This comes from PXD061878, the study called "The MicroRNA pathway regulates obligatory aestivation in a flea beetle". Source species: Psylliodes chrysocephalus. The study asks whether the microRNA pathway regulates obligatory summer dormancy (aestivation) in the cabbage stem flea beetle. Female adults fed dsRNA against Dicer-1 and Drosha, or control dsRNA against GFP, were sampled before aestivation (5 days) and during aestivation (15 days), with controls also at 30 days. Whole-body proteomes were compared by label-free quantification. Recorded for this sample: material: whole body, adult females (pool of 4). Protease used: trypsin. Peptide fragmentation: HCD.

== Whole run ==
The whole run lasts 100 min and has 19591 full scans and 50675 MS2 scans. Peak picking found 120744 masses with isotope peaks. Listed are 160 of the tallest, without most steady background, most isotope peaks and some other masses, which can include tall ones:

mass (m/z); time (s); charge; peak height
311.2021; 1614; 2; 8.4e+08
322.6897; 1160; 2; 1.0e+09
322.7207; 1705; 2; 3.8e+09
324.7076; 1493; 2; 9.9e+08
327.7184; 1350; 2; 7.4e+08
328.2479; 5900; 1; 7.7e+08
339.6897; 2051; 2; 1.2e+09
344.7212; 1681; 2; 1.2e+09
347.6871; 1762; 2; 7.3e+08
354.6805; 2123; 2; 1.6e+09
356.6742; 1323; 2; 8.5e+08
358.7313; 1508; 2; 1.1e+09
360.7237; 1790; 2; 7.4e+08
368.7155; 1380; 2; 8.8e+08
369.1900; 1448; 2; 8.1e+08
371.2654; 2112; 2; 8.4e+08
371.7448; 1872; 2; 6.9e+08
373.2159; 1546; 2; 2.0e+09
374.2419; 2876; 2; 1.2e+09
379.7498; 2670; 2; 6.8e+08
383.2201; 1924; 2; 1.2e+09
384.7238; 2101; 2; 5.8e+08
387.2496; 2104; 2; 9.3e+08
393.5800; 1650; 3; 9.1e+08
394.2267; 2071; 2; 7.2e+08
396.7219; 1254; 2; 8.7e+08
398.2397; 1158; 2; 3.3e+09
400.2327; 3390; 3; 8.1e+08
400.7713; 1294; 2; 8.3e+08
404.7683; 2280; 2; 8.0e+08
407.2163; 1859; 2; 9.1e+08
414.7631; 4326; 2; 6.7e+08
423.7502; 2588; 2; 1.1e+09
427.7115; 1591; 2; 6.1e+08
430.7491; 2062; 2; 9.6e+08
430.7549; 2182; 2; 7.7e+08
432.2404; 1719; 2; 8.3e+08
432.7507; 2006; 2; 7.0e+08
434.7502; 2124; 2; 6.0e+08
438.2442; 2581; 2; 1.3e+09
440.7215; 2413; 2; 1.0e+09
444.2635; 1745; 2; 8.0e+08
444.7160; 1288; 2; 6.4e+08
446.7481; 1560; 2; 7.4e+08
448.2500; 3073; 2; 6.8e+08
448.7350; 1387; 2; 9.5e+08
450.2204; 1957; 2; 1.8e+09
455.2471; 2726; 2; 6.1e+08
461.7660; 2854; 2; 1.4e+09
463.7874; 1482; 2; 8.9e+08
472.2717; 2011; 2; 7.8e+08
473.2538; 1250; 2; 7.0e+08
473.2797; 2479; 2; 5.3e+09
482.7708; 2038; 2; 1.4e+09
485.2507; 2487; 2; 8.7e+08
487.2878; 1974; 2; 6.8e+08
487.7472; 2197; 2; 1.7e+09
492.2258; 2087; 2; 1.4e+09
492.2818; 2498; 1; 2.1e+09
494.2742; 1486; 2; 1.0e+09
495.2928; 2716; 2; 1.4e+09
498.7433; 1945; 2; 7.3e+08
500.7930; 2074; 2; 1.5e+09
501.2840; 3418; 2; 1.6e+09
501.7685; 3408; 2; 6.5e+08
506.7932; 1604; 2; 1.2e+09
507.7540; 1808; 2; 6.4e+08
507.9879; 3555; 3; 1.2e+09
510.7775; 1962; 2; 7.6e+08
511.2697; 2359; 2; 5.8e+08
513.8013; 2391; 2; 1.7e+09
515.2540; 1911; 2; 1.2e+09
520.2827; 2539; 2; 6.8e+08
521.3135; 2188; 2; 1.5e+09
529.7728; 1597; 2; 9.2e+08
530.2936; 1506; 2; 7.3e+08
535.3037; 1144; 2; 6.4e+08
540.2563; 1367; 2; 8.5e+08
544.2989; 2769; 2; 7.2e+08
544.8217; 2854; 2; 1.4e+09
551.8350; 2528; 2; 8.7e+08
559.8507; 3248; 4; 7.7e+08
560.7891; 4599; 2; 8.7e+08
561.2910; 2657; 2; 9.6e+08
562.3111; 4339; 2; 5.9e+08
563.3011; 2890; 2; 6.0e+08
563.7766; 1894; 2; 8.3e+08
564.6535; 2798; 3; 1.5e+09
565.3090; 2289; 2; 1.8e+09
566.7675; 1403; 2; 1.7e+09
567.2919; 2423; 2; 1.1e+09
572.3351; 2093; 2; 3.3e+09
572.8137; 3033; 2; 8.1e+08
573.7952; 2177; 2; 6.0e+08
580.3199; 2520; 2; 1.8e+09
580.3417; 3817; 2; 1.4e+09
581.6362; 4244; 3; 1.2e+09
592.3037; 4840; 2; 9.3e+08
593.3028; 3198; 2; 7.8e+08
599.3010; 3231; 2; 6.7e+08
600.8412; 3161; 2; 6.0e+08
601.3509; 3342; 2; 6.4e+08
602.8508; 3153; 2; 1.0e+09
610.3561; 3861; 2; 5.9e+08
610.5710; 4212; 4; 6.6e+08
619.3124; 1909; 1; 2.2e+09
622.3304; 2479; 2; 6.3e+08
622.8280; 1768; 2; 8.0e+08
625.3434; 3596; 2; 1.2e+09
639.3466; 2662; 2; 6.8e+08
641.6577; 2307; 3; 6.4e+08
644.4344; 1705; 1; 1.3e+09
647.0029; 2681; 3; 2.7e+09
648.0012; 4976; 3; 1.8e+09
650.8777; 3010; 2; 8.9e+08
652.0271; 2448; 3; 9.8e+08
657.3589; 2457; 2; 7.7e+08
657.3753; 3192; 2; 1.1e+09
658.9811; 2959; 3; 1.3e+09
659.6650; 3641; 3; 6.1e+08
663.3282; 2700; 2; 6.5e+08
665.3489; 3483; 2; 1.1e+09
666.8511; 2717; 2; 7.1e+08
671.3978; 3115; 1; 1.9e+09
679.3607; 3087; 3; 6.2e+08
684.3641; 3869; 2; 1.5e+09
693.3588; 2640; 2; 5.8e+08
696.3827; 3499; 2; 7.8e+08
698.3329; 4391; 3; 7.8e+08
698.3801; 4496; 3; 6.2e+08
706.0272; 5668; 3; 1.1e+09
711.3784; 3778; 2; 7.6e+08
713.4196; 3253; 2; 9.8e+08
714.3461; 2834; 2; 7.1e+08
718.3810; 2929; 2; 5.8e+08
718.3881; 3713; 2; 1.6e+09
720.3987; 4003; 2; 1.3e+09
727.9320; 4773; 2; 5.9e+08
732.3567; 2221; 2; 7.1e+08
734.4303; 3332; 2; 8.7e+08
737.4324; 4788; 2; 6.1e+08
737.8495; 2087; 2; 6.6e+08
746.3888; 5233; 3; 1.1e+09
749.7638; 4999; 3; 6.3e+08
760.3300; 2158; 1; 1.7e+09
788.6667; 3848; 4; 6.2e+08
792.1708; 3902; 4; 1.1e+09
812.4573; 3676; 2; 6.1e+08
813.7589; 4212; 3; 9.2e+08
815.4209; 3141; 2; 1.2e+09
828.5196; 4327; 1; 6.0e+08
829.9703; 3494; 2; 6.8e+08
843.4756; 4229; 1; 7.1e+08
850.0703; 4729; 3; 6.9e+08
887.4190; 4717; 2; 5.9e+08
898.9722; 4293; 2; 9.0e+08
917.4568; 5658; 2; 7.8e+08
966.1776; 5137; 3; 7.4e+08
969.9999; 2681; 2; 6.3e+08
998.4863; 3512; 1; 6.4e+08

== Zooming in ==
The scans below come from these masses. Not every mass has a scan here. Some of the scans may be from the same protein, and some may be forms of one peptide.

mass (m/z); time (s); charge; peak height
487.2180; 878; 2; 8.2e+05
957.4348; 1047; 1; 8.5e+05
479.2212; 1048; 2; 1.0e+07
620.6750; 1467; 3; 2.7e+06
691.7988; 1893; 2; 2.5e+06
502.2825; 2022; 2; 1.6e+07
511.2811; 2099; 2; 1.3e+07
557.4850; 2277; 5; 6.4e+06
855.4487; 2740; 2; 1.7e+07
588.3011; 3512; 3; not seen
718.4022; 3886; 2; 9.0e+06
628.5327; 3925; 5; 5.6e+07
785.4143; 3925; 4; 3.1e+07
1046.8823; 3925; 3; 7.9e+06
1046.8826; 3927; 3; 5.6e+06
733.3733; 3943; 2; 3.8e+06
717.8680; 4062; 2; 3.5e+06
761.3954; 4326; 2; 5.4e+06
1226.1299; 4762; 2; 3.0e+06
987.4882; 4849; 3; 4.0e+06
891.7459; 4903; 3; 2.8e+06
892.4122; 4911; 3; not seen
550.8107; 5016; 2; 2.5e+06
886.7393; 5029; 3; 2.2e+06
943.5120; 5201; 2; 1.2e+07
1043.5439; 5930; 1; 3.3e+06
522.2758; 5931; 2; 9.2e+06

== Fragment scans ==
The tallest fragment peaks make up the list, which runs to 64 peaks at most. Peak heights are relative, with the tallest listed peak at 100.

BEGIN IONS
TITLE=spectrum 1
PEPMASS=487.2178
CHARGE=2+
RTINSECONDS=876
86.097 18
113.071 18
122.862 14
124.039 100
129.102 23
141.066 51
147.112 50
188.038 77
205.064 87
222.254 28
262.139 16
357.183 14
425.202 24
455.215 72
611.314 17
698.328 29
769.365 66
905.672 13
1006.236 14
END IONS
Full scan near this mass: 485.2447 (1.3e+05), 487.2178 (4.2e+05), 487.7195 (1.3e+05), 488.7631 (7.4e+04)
Candidates:
1. GM[+15.9949]ASSVYDK [almost certain]
Ion assignments: y1-H2O (129.10), b2-CH4SO (141.07), y1 (147.11), b2 (205.06), y2 (262.14), y3 (425.20), prec-CH4SO^2 (455.22), y6 (698.33), y7 (769.37)

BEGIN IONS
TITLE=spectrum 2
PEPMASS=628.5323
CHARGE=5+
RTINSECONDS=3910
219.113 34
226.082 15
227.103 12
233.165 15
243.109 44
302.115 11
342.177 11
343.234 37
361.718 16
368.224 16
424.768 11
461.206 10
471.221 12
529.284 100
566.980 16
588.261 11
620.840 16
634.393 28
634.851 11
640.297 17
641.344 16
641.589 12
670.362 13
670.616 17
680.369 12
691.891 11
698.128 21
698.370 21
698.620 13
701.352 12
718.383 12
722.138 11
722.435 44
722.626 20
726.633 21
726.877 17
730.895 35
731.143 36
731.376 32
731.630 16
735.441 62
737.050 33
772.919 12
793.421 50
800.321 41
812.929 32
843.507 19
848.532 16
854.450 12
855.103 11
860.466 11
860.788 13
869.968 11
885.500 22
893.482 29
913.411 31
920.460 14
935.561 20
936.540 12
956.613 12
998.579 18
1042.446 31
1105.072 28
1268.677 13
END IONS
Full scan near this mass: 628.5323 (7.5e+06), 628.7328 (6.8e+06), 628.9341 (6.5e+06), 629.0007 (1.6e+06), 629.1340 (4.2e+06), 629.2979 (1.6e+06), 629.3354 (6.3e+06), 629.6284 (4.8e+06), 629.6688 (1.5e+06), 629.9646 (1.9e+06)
Candidates:
1. AFNQVEIKPEMIGHYLGEFSLTYKPVK [highly likely]
Ion assignments: b2 (219.11), int NQV (342.18), y3 (343.23), y6^2 (368.22), y7^2 (424.77), b4 (461.21), int NQVE (471.22), y5 (634.39), y11^2 (634.85), y6 (735.44), y19^3 (737.05), y13^2 (772.92), y7 (848.53), y22^3 (860.47), y15^2 (869.97), y23^3 (893.48), y8 (935.56), y19^2 (1105.07), y11 (1268.68)

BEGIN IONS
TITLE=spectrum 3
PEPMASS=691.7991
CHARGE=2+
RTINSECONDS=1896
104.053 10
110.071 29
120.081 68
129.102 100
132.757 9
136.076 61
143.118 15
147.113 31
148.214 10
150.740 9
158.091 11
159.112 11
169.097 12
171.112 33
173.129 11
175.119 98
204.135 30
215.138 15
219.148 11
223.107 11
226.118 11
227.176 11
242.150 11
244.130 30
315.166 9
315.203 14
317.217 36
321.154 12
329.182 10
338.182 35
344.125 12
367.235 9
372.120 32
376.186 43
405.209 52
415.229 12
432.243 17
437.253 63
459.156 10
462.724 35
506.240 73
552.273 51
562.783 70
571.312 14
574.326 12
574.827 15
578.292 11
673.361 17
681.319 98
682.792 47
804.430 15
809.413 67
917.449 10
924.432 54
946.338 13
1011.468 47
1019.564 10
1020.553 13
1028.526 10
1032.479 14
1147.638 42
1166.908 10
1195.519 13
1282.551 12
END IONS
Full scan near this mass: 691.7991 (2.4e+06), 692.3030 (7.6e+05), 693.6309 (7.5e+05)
Candidates:
1. C[+39.9949]DLSDKEDVYR [more likely than not]
Ion assignments: immonium Y (136.08), y1-NH3 (158.09), y1 (175.12), int DK (244.13), y2-NH3 (321.15), y2 (338.18), a3 (344.13), b3 (372.12), y6^2 (405.21), y3 (437.25), b4 (459.16), y7^2 (462.72), y8^2 (506.24), y4 (552.27), y9^2 (562.78), y5 (681.32), prec-H2O^2 (682.79), y6 (809.41), y7 (924.43), b8 (946.34), y8 (1011.47)

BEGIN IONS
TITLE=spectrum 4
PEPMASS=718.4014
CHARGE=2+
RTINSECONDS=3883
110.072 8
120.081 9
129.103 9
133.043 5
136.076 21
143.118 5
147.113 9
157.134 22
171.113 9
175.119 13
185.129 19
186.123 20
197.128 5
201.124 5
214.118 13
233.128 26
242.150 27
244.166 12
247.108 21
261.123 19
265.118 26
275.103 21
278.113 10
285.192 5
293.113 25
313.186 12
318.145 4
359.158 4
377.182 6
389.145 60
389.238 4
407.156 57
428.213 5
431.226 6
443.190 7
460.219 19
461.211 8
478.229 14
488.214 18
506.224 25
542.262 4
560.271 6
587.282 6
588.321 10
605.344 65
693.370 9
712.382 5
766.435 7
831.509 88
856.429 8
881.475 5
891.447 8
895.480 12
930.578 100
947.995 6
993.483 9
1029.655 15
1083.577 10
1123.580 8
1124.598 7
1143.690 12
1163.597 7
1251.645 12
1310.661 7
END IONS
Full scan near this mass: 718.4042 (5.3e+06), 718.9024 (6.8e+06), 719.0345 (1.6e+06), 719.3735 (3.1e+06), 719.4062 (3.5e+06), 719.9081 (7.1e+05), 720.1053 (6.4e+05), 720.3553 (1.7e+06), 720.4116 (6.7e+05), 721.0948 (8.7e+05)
Candidates:
1. EYNVVILPGYLR [almost certain]
Ion assignments: immonium Y (136.08), y1 (175.12), int NV-CO (186.12), int NV (214.12), a2 (265.12), b2-H2O (275.10), int YN (278.11), b2 (293.11), int NVV (313.19), int PGY (318.15), int YNV (377.18), b3-H2O (389.15), b3 (407.16), int LPGY (431.23), a4 (478.23), b4-H2O (488.21), b4 (506.22), b5-H2O (587.28), y5 (605.34), y7 (831.51), y8 (930.58), y9 (1029.66), y10 (1143.69)

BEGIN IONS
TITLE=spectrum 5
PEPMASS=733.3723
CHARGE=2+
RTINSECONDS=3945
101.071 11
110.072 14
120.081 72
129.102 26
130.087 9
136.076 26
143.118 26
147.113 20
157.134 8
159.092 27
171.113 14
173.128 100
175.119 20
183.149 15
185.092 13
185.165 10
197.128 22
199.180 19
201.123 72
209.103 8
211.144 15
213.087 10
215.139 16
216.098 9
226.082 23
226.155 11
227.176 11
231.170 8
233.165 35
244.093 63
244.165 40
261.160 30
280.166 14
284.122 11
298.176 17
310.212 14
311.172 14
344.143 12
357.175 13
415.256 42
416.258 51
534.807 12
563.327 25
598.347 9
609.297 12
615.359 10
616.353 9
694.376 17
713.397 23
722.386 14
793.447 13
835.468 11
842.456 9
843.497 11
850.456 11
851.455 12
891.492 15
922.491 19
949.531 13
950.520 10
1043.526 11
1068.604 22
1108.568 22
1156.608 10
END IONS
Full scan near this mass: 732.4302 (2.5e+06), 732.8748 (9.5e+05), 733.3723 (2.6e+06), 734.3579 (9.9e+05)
Candidates:
1. ENIWEVSSYLPK selected as M+1 [almost certain]
Ion assignments: y1-H2O (129.10), y1-NH3 (130.09), immonium Y (136.08), y1 (147.11), immonium W (159.09), a2 (216.10), b2-H2O (226.08), y2-H2O (226.16), b2 (244.09), y2 (244.17), b3 (357.18), y6 (694.38), y7 (793.45), y8 (922.49), y9 (1108.57)

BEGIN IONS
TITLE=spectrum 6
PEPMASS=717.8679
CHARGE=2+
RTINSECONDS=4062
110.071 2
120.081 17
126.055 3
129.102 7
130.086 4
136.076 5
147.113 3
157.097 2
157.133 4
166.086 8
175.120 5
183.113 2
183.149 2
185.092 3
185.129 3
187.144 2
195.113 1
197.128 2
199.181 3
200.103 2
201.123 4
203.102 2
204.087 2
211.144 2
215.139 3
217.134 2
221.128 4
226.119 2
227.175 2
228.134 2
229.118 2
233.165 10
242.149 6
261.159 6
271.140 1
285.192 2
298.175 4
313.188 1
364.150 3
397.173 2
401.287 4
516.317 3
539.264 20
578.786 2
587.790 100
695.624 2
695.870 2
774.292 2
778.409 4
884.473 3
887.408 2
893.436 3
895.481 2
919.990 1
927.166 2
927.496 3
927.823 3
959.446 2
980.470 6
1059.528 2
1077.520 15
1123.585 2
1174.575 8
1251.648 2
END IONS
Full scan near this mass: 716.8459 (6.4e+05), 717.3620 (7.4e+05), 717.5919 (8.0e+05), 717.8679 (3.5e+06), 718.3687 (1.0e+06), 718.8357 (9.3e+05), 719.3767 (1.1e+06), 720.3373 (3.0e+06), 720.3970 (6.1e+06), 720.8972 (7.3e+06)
Candidates:
1. IFPPSDFDDIIR [almost certain]
Ion assignments: immonium F (120.08), int PS-CO (157.10), y1 (175.12), int PS (185.09), int PP (195.11), int II-CO (199.18), int DI-CO (201.12), int II (227.18), int DI (229.12), a2 (233.17), b2 (261.16), int PPSD (397.17), y3 (401.29), y4 (516.32), y9^2 (539.26), y10-H2O^2 (578.79), y10^2 (587.79), y6 (778.41), y7 (893.44), y8 (980.47), y9 (1077.52), y10 (1174.58)

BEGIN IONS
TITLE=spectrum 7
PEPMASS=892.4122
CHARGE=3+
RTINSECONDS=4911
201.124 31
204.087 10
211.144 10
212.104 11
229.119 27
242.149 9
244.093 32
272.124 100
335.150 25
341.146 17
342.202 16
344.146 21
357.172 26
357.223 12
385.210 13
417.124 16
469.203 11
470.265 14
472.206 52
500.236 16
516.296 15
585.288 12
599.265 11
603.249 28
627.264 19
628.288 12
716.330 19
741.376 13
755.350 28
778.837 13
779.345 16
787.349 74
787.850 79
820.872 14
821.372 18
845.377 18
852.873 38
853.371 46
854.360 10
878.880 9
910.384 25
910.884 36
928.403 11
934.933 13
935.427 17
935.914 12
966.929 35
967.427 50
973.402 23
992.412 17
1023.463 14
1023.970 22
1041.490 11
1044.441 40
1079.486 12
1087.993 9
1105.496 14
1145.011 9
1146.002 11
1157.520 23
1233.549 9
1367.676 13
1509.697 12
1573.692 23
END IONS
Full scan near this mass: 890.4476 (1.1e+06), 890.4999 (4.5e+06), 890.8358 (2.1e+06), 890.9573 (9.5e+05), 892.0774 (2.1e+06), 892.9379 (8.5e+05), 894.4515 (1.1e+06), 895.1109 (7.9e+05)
Candidates:
1. GVDLDQLLDMPNEQLM[+15.9949]ELMHC[+57.0215]R selected as M+2 [almost certain]
Ion assignments: b3 (272.12), y2 (335.15), int PNE (341.15), int LLD (342.20), int DLD (344.15), b4 (385.21), int PNEQ (469.20), int LDQL (470.27), y3 (472.21), b5 (500.24), y4 (603.25), b6 (628.29), y5 (716.33), b7 (741.38), y12-CH4SO^2 (755.35), y12-NH3^2 (778.84), y12-NH3^2 13C (779.35), y12^2 (787.35), y12^2 13C (787.85), y13-CH4SO^2 (820.87), y13-CH4SO^2 13C (821.37), y6 (845.38), y13^2 (852.87), y13^2 13C (853.37), y14^2 (910.38), y14^2 13C (910.88), y15-CH4SO^2 (934.93), y15-CH4SO^2 13C (935.43), y15^2 (966.93), y15^2 13C (967.43), y7 (992.41), y16^2 (1023.46), y16^2 13C (1023.97), y8 (1105.50), y18^2 (1145.01), y9 (1233.55), y12-CH4SO (1509.70), y12 (1573.69)

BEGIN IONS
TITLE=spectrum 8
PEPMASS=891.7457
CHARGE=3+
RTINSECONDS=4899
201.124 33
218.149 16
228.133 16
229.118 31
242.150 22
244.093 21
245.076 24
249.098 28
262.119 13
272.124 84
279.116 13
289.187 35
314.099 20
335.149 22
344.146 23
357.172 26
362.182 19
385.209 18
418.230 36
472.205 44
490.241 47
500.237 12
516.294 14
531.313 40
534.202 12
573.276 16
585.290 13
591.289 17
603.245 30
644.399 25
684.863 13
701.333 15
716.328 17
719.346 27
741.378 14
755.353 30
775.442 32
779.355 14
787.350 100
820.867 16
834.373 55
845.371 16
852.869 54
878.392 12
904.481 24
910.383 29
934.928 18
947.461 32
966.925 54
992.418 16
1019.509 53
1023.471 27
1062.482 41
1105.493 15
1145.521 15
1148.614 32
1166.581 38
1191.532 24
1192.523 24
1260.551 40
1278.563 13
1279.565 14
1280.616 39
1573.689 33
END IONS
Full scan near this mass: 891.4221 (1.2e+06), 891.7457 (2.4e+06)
Candidates:
1. GVDLDQLLDMPNEQLM[+15.9949]ELMHC[+57.0215]R [almost certain]
Ion assignments: b3 (272.12), y2 (335.15), int DLD (344.15), b4 (385.21), y3 (472.21), b5 (500.24), y4 (603.25), y5 (716.33), b7 (741.38), y12-CH4SO^2 (755.35), y12^2 (787.35), y13-CH4SO^2 (820.87), y6 (845.37), y13^2 (852.87), y14^2 (910.38), y15-CH4SO^2 (934.93), y15^2 (966.93), y7 (992.42), y16^2 (1023.47), y8 (1105.49), y12 (1573.69)

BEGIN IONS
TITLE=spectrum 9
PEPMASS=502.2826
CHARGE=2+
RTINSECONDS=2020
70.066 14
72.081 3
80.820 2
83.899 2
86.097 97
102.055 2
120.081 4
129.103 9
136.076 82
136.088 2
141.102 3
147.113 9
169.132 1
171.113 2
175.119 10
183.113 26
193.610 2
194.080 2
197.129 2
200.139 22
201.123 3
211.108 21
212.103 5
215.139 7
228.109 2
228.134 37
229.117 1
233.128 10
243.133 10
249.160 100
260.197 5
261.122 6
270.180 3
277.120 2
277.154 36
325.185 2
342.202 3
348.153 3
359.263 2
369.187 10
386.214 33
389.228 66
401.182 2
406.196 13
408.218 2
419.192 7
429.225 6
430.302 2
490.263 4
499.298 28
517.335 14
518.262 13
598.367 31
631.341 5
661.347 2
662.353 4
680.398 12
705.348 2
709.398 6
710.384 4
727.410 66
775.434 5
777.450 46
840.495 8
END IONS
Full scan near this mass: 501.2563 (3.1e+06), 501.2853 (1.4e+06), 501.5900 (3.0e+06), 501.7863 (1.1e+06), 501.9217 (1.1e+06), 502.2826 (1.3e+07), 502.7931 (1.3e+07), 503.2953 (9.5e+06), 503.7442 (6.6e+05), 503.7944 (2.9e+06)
Candidates:
1. YLEVLPNR [almost certain]
Ion assignments: immonium P (70.07), immonium V (72.08), immonium L/I (86.10), immonium E (102.06), immonium Y (136.08), y1 (175.12), int EV-CO (201.12), int EV-H2O (211.11), int PN (212.10), int LE-CO (215.14), int EV (229.12), int LE (243.13), a2 (249.16), b2 (277.15), int LEV (342.20), y3-NH3 (369.19), y3 (386.21), b3 (406.20), y4 (499.30), y5 (598.37), y6-H2O (709.40), y6-NH3 (710.38), y6 (727.41), y7 (840.50)
Probable second peptide in the scan: LNPYSAVLK/2 at m/z 502.79, with y1 (147.11), b2 (228.13), y2 (260.20), b3 (325.19), y3 (359.26), y4 (430.30), y5 (517.34), y6 (680.40), y7 (777.45)

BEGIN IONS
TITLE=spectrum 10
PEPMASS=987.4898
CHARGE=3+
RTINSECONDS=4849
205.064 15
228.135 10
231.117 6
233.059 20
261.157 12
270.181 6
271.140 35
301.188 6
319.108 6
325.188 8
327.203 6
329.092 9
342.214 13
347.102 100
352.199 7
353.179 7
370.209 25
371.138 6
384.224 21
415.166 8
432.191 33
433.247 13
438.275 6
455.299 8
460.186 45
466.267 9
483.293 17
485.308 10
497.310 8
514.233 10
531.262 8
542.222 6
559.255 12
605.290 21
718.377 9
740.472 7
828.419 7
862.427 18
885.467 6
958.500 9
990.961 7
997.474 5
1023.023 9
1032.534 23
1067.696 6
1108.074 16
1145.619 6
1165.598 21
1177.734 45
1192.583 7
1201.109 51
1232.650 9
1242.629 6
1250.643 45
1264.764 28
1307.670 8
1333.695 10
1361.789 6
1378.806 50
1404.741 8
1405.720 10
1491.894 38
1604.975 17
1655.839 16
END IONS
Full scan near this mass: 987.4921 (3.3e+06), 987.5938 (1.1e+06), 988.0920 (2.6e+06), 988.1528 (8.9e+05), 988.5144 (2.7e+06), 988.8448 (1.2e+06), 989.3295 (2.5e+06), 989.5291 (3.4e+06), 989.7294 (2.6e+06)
Candidates:
1. C[+57.0215]AN[+0.9840]IVADGIEFIGGHATSIGLGSIGDTANK selected as M+1 [highly likely]
Ion assignments: int IGG (228.14), y2 (261.16), a3 (319.11), b3-H2O (329.09), b3 (347.10), a4 (432.19), y4 (433.25), b4 (460.19), a5 (531.26), b5-NH3 (542.22), b5 (559.26), y6 (605.29), y7 (718.38), y18^2 (828.42), y9 (862.43), y20^2 (958.50), y21^2 (1023.02), y11 (1032.53), y23^2 (1108.07), y12 (1145.62), y24^2 (1165.60), y25-NH3^2 (1192.58), y25^2 (1201.11), y13 (1232.65), y26^2 (1250.64), y14 (1333.70), y15 (1404.74), y18 (1655.84)

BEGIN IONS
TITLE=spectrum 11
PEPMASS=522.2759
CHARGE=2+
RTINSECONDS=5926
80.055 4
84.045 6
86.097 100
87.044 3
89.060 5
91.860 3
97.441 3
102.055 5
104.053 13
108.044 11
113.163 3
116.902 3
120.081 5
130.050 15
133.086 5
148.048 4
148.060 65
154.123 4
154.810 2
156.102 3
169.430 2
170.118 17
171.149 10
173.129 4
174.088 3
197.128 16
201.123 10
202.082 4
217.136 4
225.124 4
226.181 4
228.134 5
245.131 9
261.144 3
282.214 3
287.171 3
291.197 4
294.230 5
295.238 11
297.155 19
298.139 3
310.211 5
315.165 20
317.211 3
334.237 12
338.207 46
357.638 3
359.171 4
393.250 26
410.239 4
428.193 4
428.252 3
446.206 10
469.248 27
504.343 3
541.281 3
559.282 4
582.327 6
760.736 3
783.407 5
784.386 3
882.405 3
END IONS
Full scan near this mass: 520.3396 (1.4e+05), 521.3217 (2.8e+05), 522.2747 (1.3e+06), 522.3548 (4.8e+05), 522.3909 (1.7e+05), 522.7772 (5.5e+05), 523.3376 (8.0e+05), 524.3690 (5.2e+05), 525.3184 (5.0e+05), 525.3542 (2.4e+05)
Candidates:
1. [-17.0265]-QLLMLNSLE [almost certain]
Ion assignments: a1 (84.05), immonium L/I (86.10), immonium E (102.06), immonium M (104.05), y1-H2O (130.05), y1 (148.06), int SL-CO (173.13), int NS-CO (174.09), a2 (197.13), int SL (201.12), int NS (202.08), int LM-CO (217.14), b2 (225.12), int LN (228.13), int LM (245.13), y2 (261.14), int LNS-H2O (297.16), a3 (310.21), int LNS (315.17), b3 (338.21), int LNSL (428.25), int MLNS (446.21), b4 (469.25), b5 (582.33), b7 (783.41)

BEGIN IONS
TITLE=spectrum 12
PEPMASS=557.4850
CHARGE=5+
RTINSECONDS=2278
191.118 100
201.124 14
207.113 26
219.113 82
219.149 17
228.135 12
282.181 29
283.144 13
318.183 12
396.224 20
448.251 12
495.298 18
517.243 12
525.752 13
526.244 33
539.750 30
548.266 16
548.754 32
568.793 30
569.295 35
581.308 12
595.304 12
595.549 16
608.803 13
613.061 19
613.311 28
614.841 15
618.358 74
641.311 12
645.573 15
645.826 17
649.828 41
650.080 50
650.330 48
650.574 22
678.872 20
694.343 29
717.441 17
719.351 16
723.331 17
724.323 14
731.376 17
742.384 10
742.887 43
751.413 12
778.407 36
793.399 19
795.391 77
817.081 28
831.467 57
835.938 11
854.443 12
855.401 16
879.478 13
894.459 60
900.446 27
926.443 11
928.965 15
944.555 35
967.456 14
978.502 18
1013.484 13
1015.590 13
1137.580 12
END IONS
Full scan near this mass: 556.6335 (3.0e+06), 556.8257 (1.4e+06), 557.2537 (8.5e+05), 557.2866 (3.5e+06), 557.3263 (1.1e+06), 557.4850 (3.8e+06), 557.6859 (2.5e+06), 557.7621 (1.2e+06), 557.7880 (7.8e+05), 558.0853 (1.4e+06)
Candidates: unassigned

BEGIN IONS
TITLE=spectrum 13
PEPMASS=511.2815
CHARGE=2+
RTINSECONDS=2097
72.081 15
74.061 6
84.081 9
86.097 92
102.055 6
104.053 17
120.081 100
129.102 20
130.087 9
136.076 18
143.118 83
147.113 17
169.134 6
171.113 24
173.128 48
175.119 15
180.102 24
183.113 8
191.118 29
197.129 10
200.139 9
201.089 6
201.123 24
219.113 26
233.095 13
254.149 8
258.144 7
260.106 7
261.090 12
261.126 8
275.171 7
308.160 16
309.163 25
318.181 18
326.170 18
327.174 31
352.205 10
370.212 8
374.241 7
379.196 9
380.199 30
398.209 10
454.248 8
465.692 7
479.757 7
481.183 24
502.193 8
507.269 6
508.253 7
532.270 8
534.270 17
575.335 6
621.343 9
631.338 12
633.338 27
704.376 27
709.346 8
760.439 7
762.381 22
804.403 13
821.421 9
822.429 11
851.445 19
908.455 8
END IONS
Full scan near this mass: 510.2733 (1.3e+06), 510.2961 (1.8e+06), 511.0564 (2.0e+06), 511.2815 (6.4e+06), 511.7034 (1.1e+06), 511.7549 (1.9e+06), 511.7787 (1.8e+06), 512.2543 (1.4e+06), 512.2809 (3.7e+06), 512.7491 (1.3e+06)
Candidates:
1. GIFAVC[+57.0215]VQK [highly likely]
Ion assignments: immonium V (72.08), immonium K-NH3 (84.08), immonium L/I (86.10), immonium F (120.08), y1-H2O (129.10), y1-NH3 (130.09), a2 (143.12), y1 (147.11), b2 (171.11), int FA-CO (191.12), int FA (219.11), y2-NH3 (258.14), int VC[+57.0215] (260.11), y2 (275.17), b3 (318.18), y3 (374.24), y4 (534.27), y5 (633.34), y6 (704.38), y7 (851.45)

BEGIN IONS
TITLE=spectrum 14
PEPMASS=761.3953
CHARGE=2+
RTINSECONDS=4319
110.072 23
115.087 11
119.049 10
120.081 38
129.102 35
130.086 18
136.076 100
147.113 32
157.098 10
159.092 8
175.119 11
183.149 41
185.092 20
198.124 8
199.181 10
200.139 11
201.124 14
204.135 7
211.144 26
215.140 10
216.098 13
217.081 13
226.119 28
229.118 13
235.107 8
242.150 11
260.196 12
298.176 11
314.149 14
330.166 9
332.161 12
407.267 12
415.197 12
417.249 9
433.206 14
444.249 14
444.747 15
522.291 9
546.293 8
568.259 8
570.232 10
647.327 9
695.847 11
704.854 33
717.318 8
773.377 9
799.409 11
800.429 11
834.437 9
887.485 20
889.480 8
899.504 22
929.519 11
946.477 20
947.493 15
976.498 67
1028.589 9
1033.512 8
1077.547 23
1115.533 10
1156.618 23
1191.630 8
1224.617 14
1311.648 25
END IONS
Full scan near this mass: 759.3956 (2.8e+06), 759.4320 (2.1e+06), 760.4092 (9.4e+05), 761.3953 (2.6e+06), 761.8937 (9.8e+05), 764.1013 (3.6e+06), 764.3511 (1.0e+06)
Candidates:
1. LPSFTPDEIDFIK [almost certain]
Ion assignments: immonium F (120.08), y1-H2O (129.10), y1-NH3 (130.09), y1 (147.11), a2 (183.15), b2 (211.14), y2 (260.20), b3 (298.18), int PSF-H2O (314.15), int PSF (332.16), y3 (407.27), int PSFT (433.21), y4 (522.29), b5 (546.29), y11-H2O^2 (647.33), y12-H2O^2 (695.85), y12^2 (704.85), y8 (976.50), y9 (1077.55), b10 (1115.53), y10 (1224.62), y11 (1311.65)

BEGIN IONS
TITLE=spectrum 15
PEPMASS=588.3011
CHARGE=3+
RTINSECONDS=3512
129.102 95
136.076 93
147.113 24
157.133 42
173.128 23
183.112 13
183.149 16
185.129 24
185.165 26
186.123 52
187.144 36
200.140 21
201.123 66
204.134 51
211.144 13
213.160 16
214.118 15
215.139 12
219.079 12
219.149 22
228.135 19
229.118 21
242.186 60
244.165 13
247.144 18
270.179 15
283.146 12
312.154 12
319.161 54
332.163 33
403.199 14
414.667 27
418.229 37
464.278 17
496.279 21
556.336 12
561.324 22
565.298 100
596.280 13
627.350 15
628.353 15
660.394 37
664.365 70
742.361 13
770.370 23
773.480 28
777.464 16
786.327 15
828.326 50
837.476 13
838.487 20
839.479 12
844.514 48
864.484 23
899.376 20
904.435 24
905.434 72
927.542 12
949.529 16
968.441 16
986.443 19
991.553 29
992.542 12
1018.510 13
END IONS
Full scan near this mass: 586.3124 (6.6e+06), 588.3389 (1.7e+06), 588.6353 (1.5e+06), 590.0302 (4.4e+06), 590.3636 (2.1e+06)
Candidates:
1. YDDKYTLSLVFVDGK [almost certain]
Ion assignments: y1-H2O (129.10), immonium Y (136.08), y1 (147.11), y2-H2O (186.12), y2 (204.13), y3 (319.16), y4 (418.23), y5 (565.30), y6 (664.37), b6 (786.33), y8 (864.48), b8-H2O (968.44), b8 (986.44)

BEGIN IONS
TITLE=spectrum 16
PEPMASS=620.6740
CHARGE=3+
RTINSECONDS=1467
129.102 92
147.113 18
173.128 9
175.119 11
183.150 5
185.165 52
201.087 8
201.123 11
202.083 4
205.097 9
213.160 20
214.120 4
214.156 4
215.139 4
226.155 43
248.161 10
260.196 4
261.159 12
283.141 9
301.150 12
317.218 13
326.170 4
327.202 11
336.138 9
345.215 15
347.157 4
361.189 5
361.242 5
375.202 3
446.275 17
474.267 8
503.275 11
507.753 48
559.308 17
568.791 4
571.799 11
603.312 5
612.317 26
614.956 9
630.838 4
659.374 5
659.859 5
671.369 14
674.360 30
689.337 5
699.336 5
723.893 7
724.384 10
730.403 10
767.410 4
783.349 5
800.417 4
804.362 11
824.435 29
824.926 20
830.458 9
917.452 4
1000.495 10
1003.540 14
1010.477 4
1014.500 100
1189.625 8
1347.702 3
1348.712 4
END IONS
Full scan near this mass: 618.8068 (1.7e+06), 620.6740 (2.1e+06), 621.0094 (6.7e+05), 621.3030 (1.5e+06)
Candidates:
1. IVNSVSASVSQTKPSLDK [almost certain]
Ion assignments: y1-H2O (129.10), y1 (147.11), a2 (185.17), b2 (213.16), int VNS-H2O (283.14), int VNS (301.15), b3 (327.20), y5 (559.31), y12^2 (630.84), b7 (671.37), y13^2 (674.36), y14^2 (723.89), y15^2 (767.41), y16^2 (824.44), y9 (1003.54), y13 (1347.70), y13 13C (1348.71)

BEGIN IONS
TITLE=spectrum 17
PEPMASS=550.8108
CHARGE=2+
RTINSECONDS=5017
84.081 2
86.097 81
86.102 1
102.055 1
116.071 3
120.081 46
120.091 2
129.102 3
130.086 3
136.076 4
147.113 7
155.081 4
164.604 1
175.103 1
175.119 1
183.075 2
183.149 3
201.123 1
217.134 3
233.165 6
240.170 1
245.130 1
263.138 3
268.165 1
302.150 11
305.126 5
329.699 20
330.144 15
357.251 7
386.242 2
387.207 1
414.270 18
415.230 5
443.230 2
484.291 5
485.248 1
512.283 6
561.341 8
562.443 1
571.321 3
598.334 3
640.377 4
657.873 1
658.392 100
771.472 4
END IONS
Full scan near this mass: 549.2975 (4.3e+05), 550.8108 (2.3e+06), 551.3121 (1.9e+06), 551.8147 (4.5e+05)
Candidates:
1. [-17.0265]-QAFLPFGPIK [almost certain]
Ion assignments: immonium K-NH3 (84.08), immonium L/I (86.10), immonium F (120.08), y1-H2O (129.10), y1-NH3 (130.09), y1 (147.11), a2 (155.08), b2 (183.08), int PF-CO (217.13), int PF (245.13), int GPI (268.17), a3 (302.15), y6^2 (329.70), b3 (330.14), y3 (357.25), y7^2 (386.24), y4 (414.27), a4 (415.23), b4 (443.23), int PFGPI (512.28), y5 (561.34), y6 (658.39), y7 (771.47)

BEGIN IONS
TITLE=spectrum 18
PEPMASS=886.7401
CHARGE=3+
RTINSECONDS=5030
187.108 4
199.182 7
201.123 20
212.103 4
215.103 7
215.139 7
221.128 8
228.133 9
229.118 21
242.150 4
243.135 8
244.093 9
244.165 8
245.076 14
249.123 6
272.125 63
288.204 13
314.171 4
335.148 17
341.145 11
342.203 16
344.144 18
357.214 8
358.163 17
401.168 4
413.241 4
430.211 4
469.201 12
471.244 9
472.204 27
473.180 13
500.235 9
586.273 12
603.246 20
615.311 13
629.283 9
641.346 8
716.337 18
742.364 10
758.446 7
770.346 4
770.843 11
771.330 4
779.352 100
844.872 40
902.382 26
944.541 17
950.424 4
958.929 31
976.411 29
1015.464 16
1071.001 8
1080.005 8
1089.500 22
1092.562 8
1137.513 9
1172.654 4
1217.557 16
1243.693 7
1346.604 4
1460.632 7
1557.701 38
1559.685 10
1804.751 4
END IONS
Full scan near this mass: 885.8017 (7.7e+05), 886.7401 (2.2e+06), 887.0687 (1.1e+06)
Compared with scan 8, the neutral mass is about 15.02 Da lighter. Recurring here: scan 8's b3, b5, y2, y3, y4 and y5.
Candidates:
1. GVDLDQ[+0.9840]LLDMPNEQLMELMHC[+57.0215]R [almost certain]
Ion assignments: int VD-CO (187.11), int DL-CO (201.12), int PN (212.10), int VD (215.10), int Q[+0.9840]L-CO (215.14), int DL (229.12), int QL (242.15), int Q[+0.9840]L (243.14), int NE (244.09), int DQ[+0.9840] (245.08), b3 (272.13), y2 (335.15), int PNE (341.15), int LLD (342.20), int DLD (344.14), int LDQ[+0.9840] (358.16), int PNEQ (469.20), int LDQ[+0.9840]L (471.24), y3 (472.20), b5 (500.24), y4 (603.25), b6 (629.28), y5 (716.34), b7 (742.36), y12-H2O^2 (770.35), y12-NH3^2 (770.84), y12^2 (779.35), y13^2 (844.87), y14^2 (902.38), y15-NH3^2 (950.42), y15^2 (958.93), y7 (976.41), y16^2 (1015.46), y17-H2O^2 (1071.00), y17^2 (1080.01), y8 (1089.50), y18^2 (1137.51), y9 (1217.56), y10 (1346.60), y11 (1460.63), y12 (1557.70)

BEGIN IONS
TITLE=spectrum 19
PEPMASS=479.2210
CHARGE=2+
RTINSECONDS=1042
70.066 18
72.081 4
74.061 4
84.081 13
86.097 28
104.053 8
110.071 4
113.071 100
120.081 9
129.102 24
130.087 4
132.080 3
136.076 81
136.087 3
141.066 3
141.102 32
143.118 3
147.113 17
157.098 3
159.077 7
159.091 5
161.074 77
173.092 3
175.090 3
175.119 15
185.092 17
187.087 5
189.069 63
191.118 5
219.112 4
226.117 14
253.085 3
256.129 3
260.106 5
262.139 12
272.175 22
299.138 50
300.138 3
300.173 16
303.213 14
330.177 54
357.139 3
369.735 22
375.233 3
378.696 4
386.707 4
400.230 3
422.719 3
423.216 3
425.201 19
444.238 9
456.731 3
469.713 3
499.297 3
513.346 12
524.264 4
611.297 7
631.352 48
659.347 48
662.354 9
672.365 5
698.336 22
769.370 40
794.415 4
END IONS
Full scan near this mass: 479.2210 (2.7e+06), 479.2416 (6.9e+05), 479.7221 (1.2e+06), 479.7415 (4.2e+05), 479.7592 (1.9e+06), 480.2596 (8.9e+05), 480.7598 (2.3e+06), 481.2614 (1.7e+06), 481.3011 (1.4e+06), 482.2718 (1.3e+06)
Relative to scan 1, the neutral mass is about 15.99 Da lighter. The peaks in common include that scan's y1, y2, y3, y6 and y7. Moved by the same mass: scan 1's b2 to 189.07.
Candidates:
1. GMASSVYDK [almost certain]
Ion assignments: immonium V (72.08), immonium K-NH3 (84.08), immonium M (104.05), y1-H2O (129.10), y1-NH3 (130.09), immonium Y (136.08), y1 (147.11), a2 (161.07), b2 (189.07), b3 (260.11), y2 (262.14), y3 (425.20), y4 (524.26), y5 (611.30), y6 (698.34), y7 (769.37)

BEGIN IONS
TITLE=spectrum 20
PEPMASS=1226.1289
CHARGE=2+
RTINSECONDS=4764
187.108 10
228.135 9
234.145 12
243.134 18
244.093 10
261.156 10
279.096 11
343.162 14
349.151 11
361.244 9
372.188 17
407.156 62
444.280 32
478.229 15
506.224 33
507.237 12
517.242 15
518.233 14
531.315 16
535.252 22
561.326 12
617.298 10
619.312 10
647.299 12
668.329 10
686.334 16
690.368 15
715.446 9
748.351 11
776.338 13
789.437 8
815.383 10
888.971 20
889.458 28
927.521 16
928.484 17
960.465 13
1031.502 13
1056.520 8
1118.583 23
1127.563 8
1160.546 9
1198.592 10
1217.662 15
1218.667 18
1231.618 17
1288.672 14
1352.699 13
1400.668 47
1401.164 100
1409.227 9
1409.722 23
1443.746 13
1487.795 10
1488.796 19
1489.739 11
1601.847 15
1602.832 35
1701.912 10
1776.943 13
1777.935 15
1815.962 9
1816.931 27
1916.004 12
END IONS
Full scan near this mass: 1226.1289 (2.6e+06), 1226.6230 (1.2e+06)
Candidates:
1. SVANYVDVN[+0.9840]GNVVTDLVEAEITK selected as M+1 [more likely than not]
2. SVANYVDVNGNVVTDLVEAEITK selected as M+2 [less likely]
Either deamidation, or the instrument picked a heavier isotope.
Ion assignments for the first candidate: b2 (187.11), int ANY (349.15), y3 (361.24), b4 (372.19), b5-H2O (517.24), b5-NH3 (518.23), b5 (535.25), y5 (561.33), b6-NH3 (617.30), y6 (690.37), y7 (789.44), y10 (1118.58), y11 (1217.66), y11 13C (1218.67), y14 (1487.80), y14 13C (1488.80), y15 (1602.83), y16 (1701.91), y17 (1816.93), y18 (1916.00)

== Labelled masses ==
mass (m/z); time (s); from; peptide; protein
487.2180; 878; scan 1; GM[+15.9949]ASSVYDK; Uncharacterized protein (A0A9P0GCK3)
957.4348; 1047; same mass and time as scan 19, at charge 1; GMASSVYDK; Uncharacterized protein (A0A9P0GCK3)
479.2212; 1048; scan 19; GMASSVYDK; Uncharacterized protein (A0A9P0GCK3)
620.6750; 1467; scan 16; IVNSVSASVSQTKPSLDK; Uncharacterized protein (A0A9P0GLI4)
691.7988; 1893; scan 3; C[+39.9949]DLSDKEDVYR (uncertain); Uncharacterized protein (A0A9P0GLI4), if the peptide is right
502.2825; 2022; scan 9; YLEVLPNR; Uncharacterized protein (A0A9P0GCK3)
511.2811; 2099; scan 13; GIFAVC[+57.0215]VQK; Signal peptidase complex subunit 2 (A0A9P0CIQ9)
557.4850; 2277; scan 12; unknown; -
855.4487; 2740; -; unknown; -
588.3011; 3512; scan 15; YDDKYTLSLVFVDGK; Signal peptidase complex subunit 2 (A0A9P0CIQ9)
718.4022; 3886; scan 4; EYNVVILPGYLR; Uncharacterized protein (A0A9P0GLI4)
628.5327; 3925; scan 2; AFNQVEIKPEMIGHYLGEFSLTYKPVK; 40S ribosomal protein S15 (A0A9P0G803)
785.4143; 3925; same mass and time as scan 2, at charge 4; AFNQVEIKPEMIGHYLGEFSLTYKPVK; 40S ribosomal protein S15 (A0A9P0G803)
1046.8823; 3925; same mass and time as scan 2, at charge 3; AFNQVEIKPEMIGHYLGEFSLTYKPVK; 40S ribosomal protein S15 (A0A9P0G803)
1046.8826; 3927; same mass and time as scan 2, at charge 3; AFNQVEIKPEMIGHYLGEFSLTYKPVK; 40S ribosomal protein S15 (A0A9P0G803)
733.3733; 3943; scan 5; ENIWEVSSYLPK selected as M+1; Signal peptidase complex subunit 2 (A0A9P0CIQ9)
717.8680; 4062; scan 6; IFPPSDFDDIIR; Uncharacterized protein (A0A9P0GCK3)
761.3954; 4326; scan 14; LPSFTPDEIDFIK; beta-glucosidase (A0A9P0GAK0)
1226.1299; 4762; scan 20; SVANYVDVN[+0.9840]GNVVTDLVEAEITK selected as M+1 (uncertain); Signal peptidase complex subunit 2 (A0A9P0CIQ9)
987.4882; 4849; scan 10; C[+57.0215]AN[+0.9840]IVADGIEFIGGHATSIGLGSIGDTANK selected as M+1; Uncharacterized protein (A0A9P0GCK3)
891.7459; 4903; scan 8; GVDLDQLLDMPNEQLM[+15.9949]ELMHC[+57.0215]R; 40S ribosomal protein S15 (A0A9P0G803)
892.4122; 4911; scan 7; GVDLDQLLDMPNEQLM[+15.9949]ELMHC[+57.0215]R selected as M+2; 40S ribosomal protein S15 (A0A9P0G803)
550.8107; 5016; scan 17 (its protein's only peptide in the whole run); [-17.0265]-QAFLPFGPIK; RRM domain-containing protein (A0A9P0D9F9) (rests on one peptide)
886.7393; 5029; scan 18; GVDLDQ[+0.9840]LLDMPNEQLMELMHC[+57.0215]R; 40S ribosomal protein S15 (A0A9P0G803)
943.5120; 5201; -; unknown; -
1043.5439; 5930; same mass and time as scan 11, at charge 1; [-17.0265]-QLLMLNSLE; AP complex subunit sigma (A0A9P0GBR2)
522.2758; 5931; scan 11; [-17.0265]-QLLMLNSLE; AP complex subunit sigma (A0A9P0GBR2)

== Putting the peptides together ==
- Scans 1, 6, 9, 10 and 19: 4 peptides of Uncharacterized protein (PSYICH_LOCUS7844, A0A9P0GCK3). These scans cover residues 19-38 and 68-106 of its 120 residues.
- Scans 2, 7, 8 and 18: 2 peptides of 40S ribosomal protein S15 (PSYICH_LOCUS1967, A0A9P0G803). These scans cover residues 22-43 and 104-130 of its 148 residues.
- Scans 4 and 16: 2 peptides of Uncharacterized protein (PSYICH_LOCUS14317, A0A9P0GLI4). These scans cover residues 269-280 and 328-345 of its 350 residues. Scan 3 may belong here too.
- Scans 5, 13, 15 and 20: 4 peptides of Signal peptidase complex subunit 2 (PSYICH_LOCUS289, A0A9P0CIQ9). These scans cover residues 103-111, 117-143 and 155-177 of its 189 residues.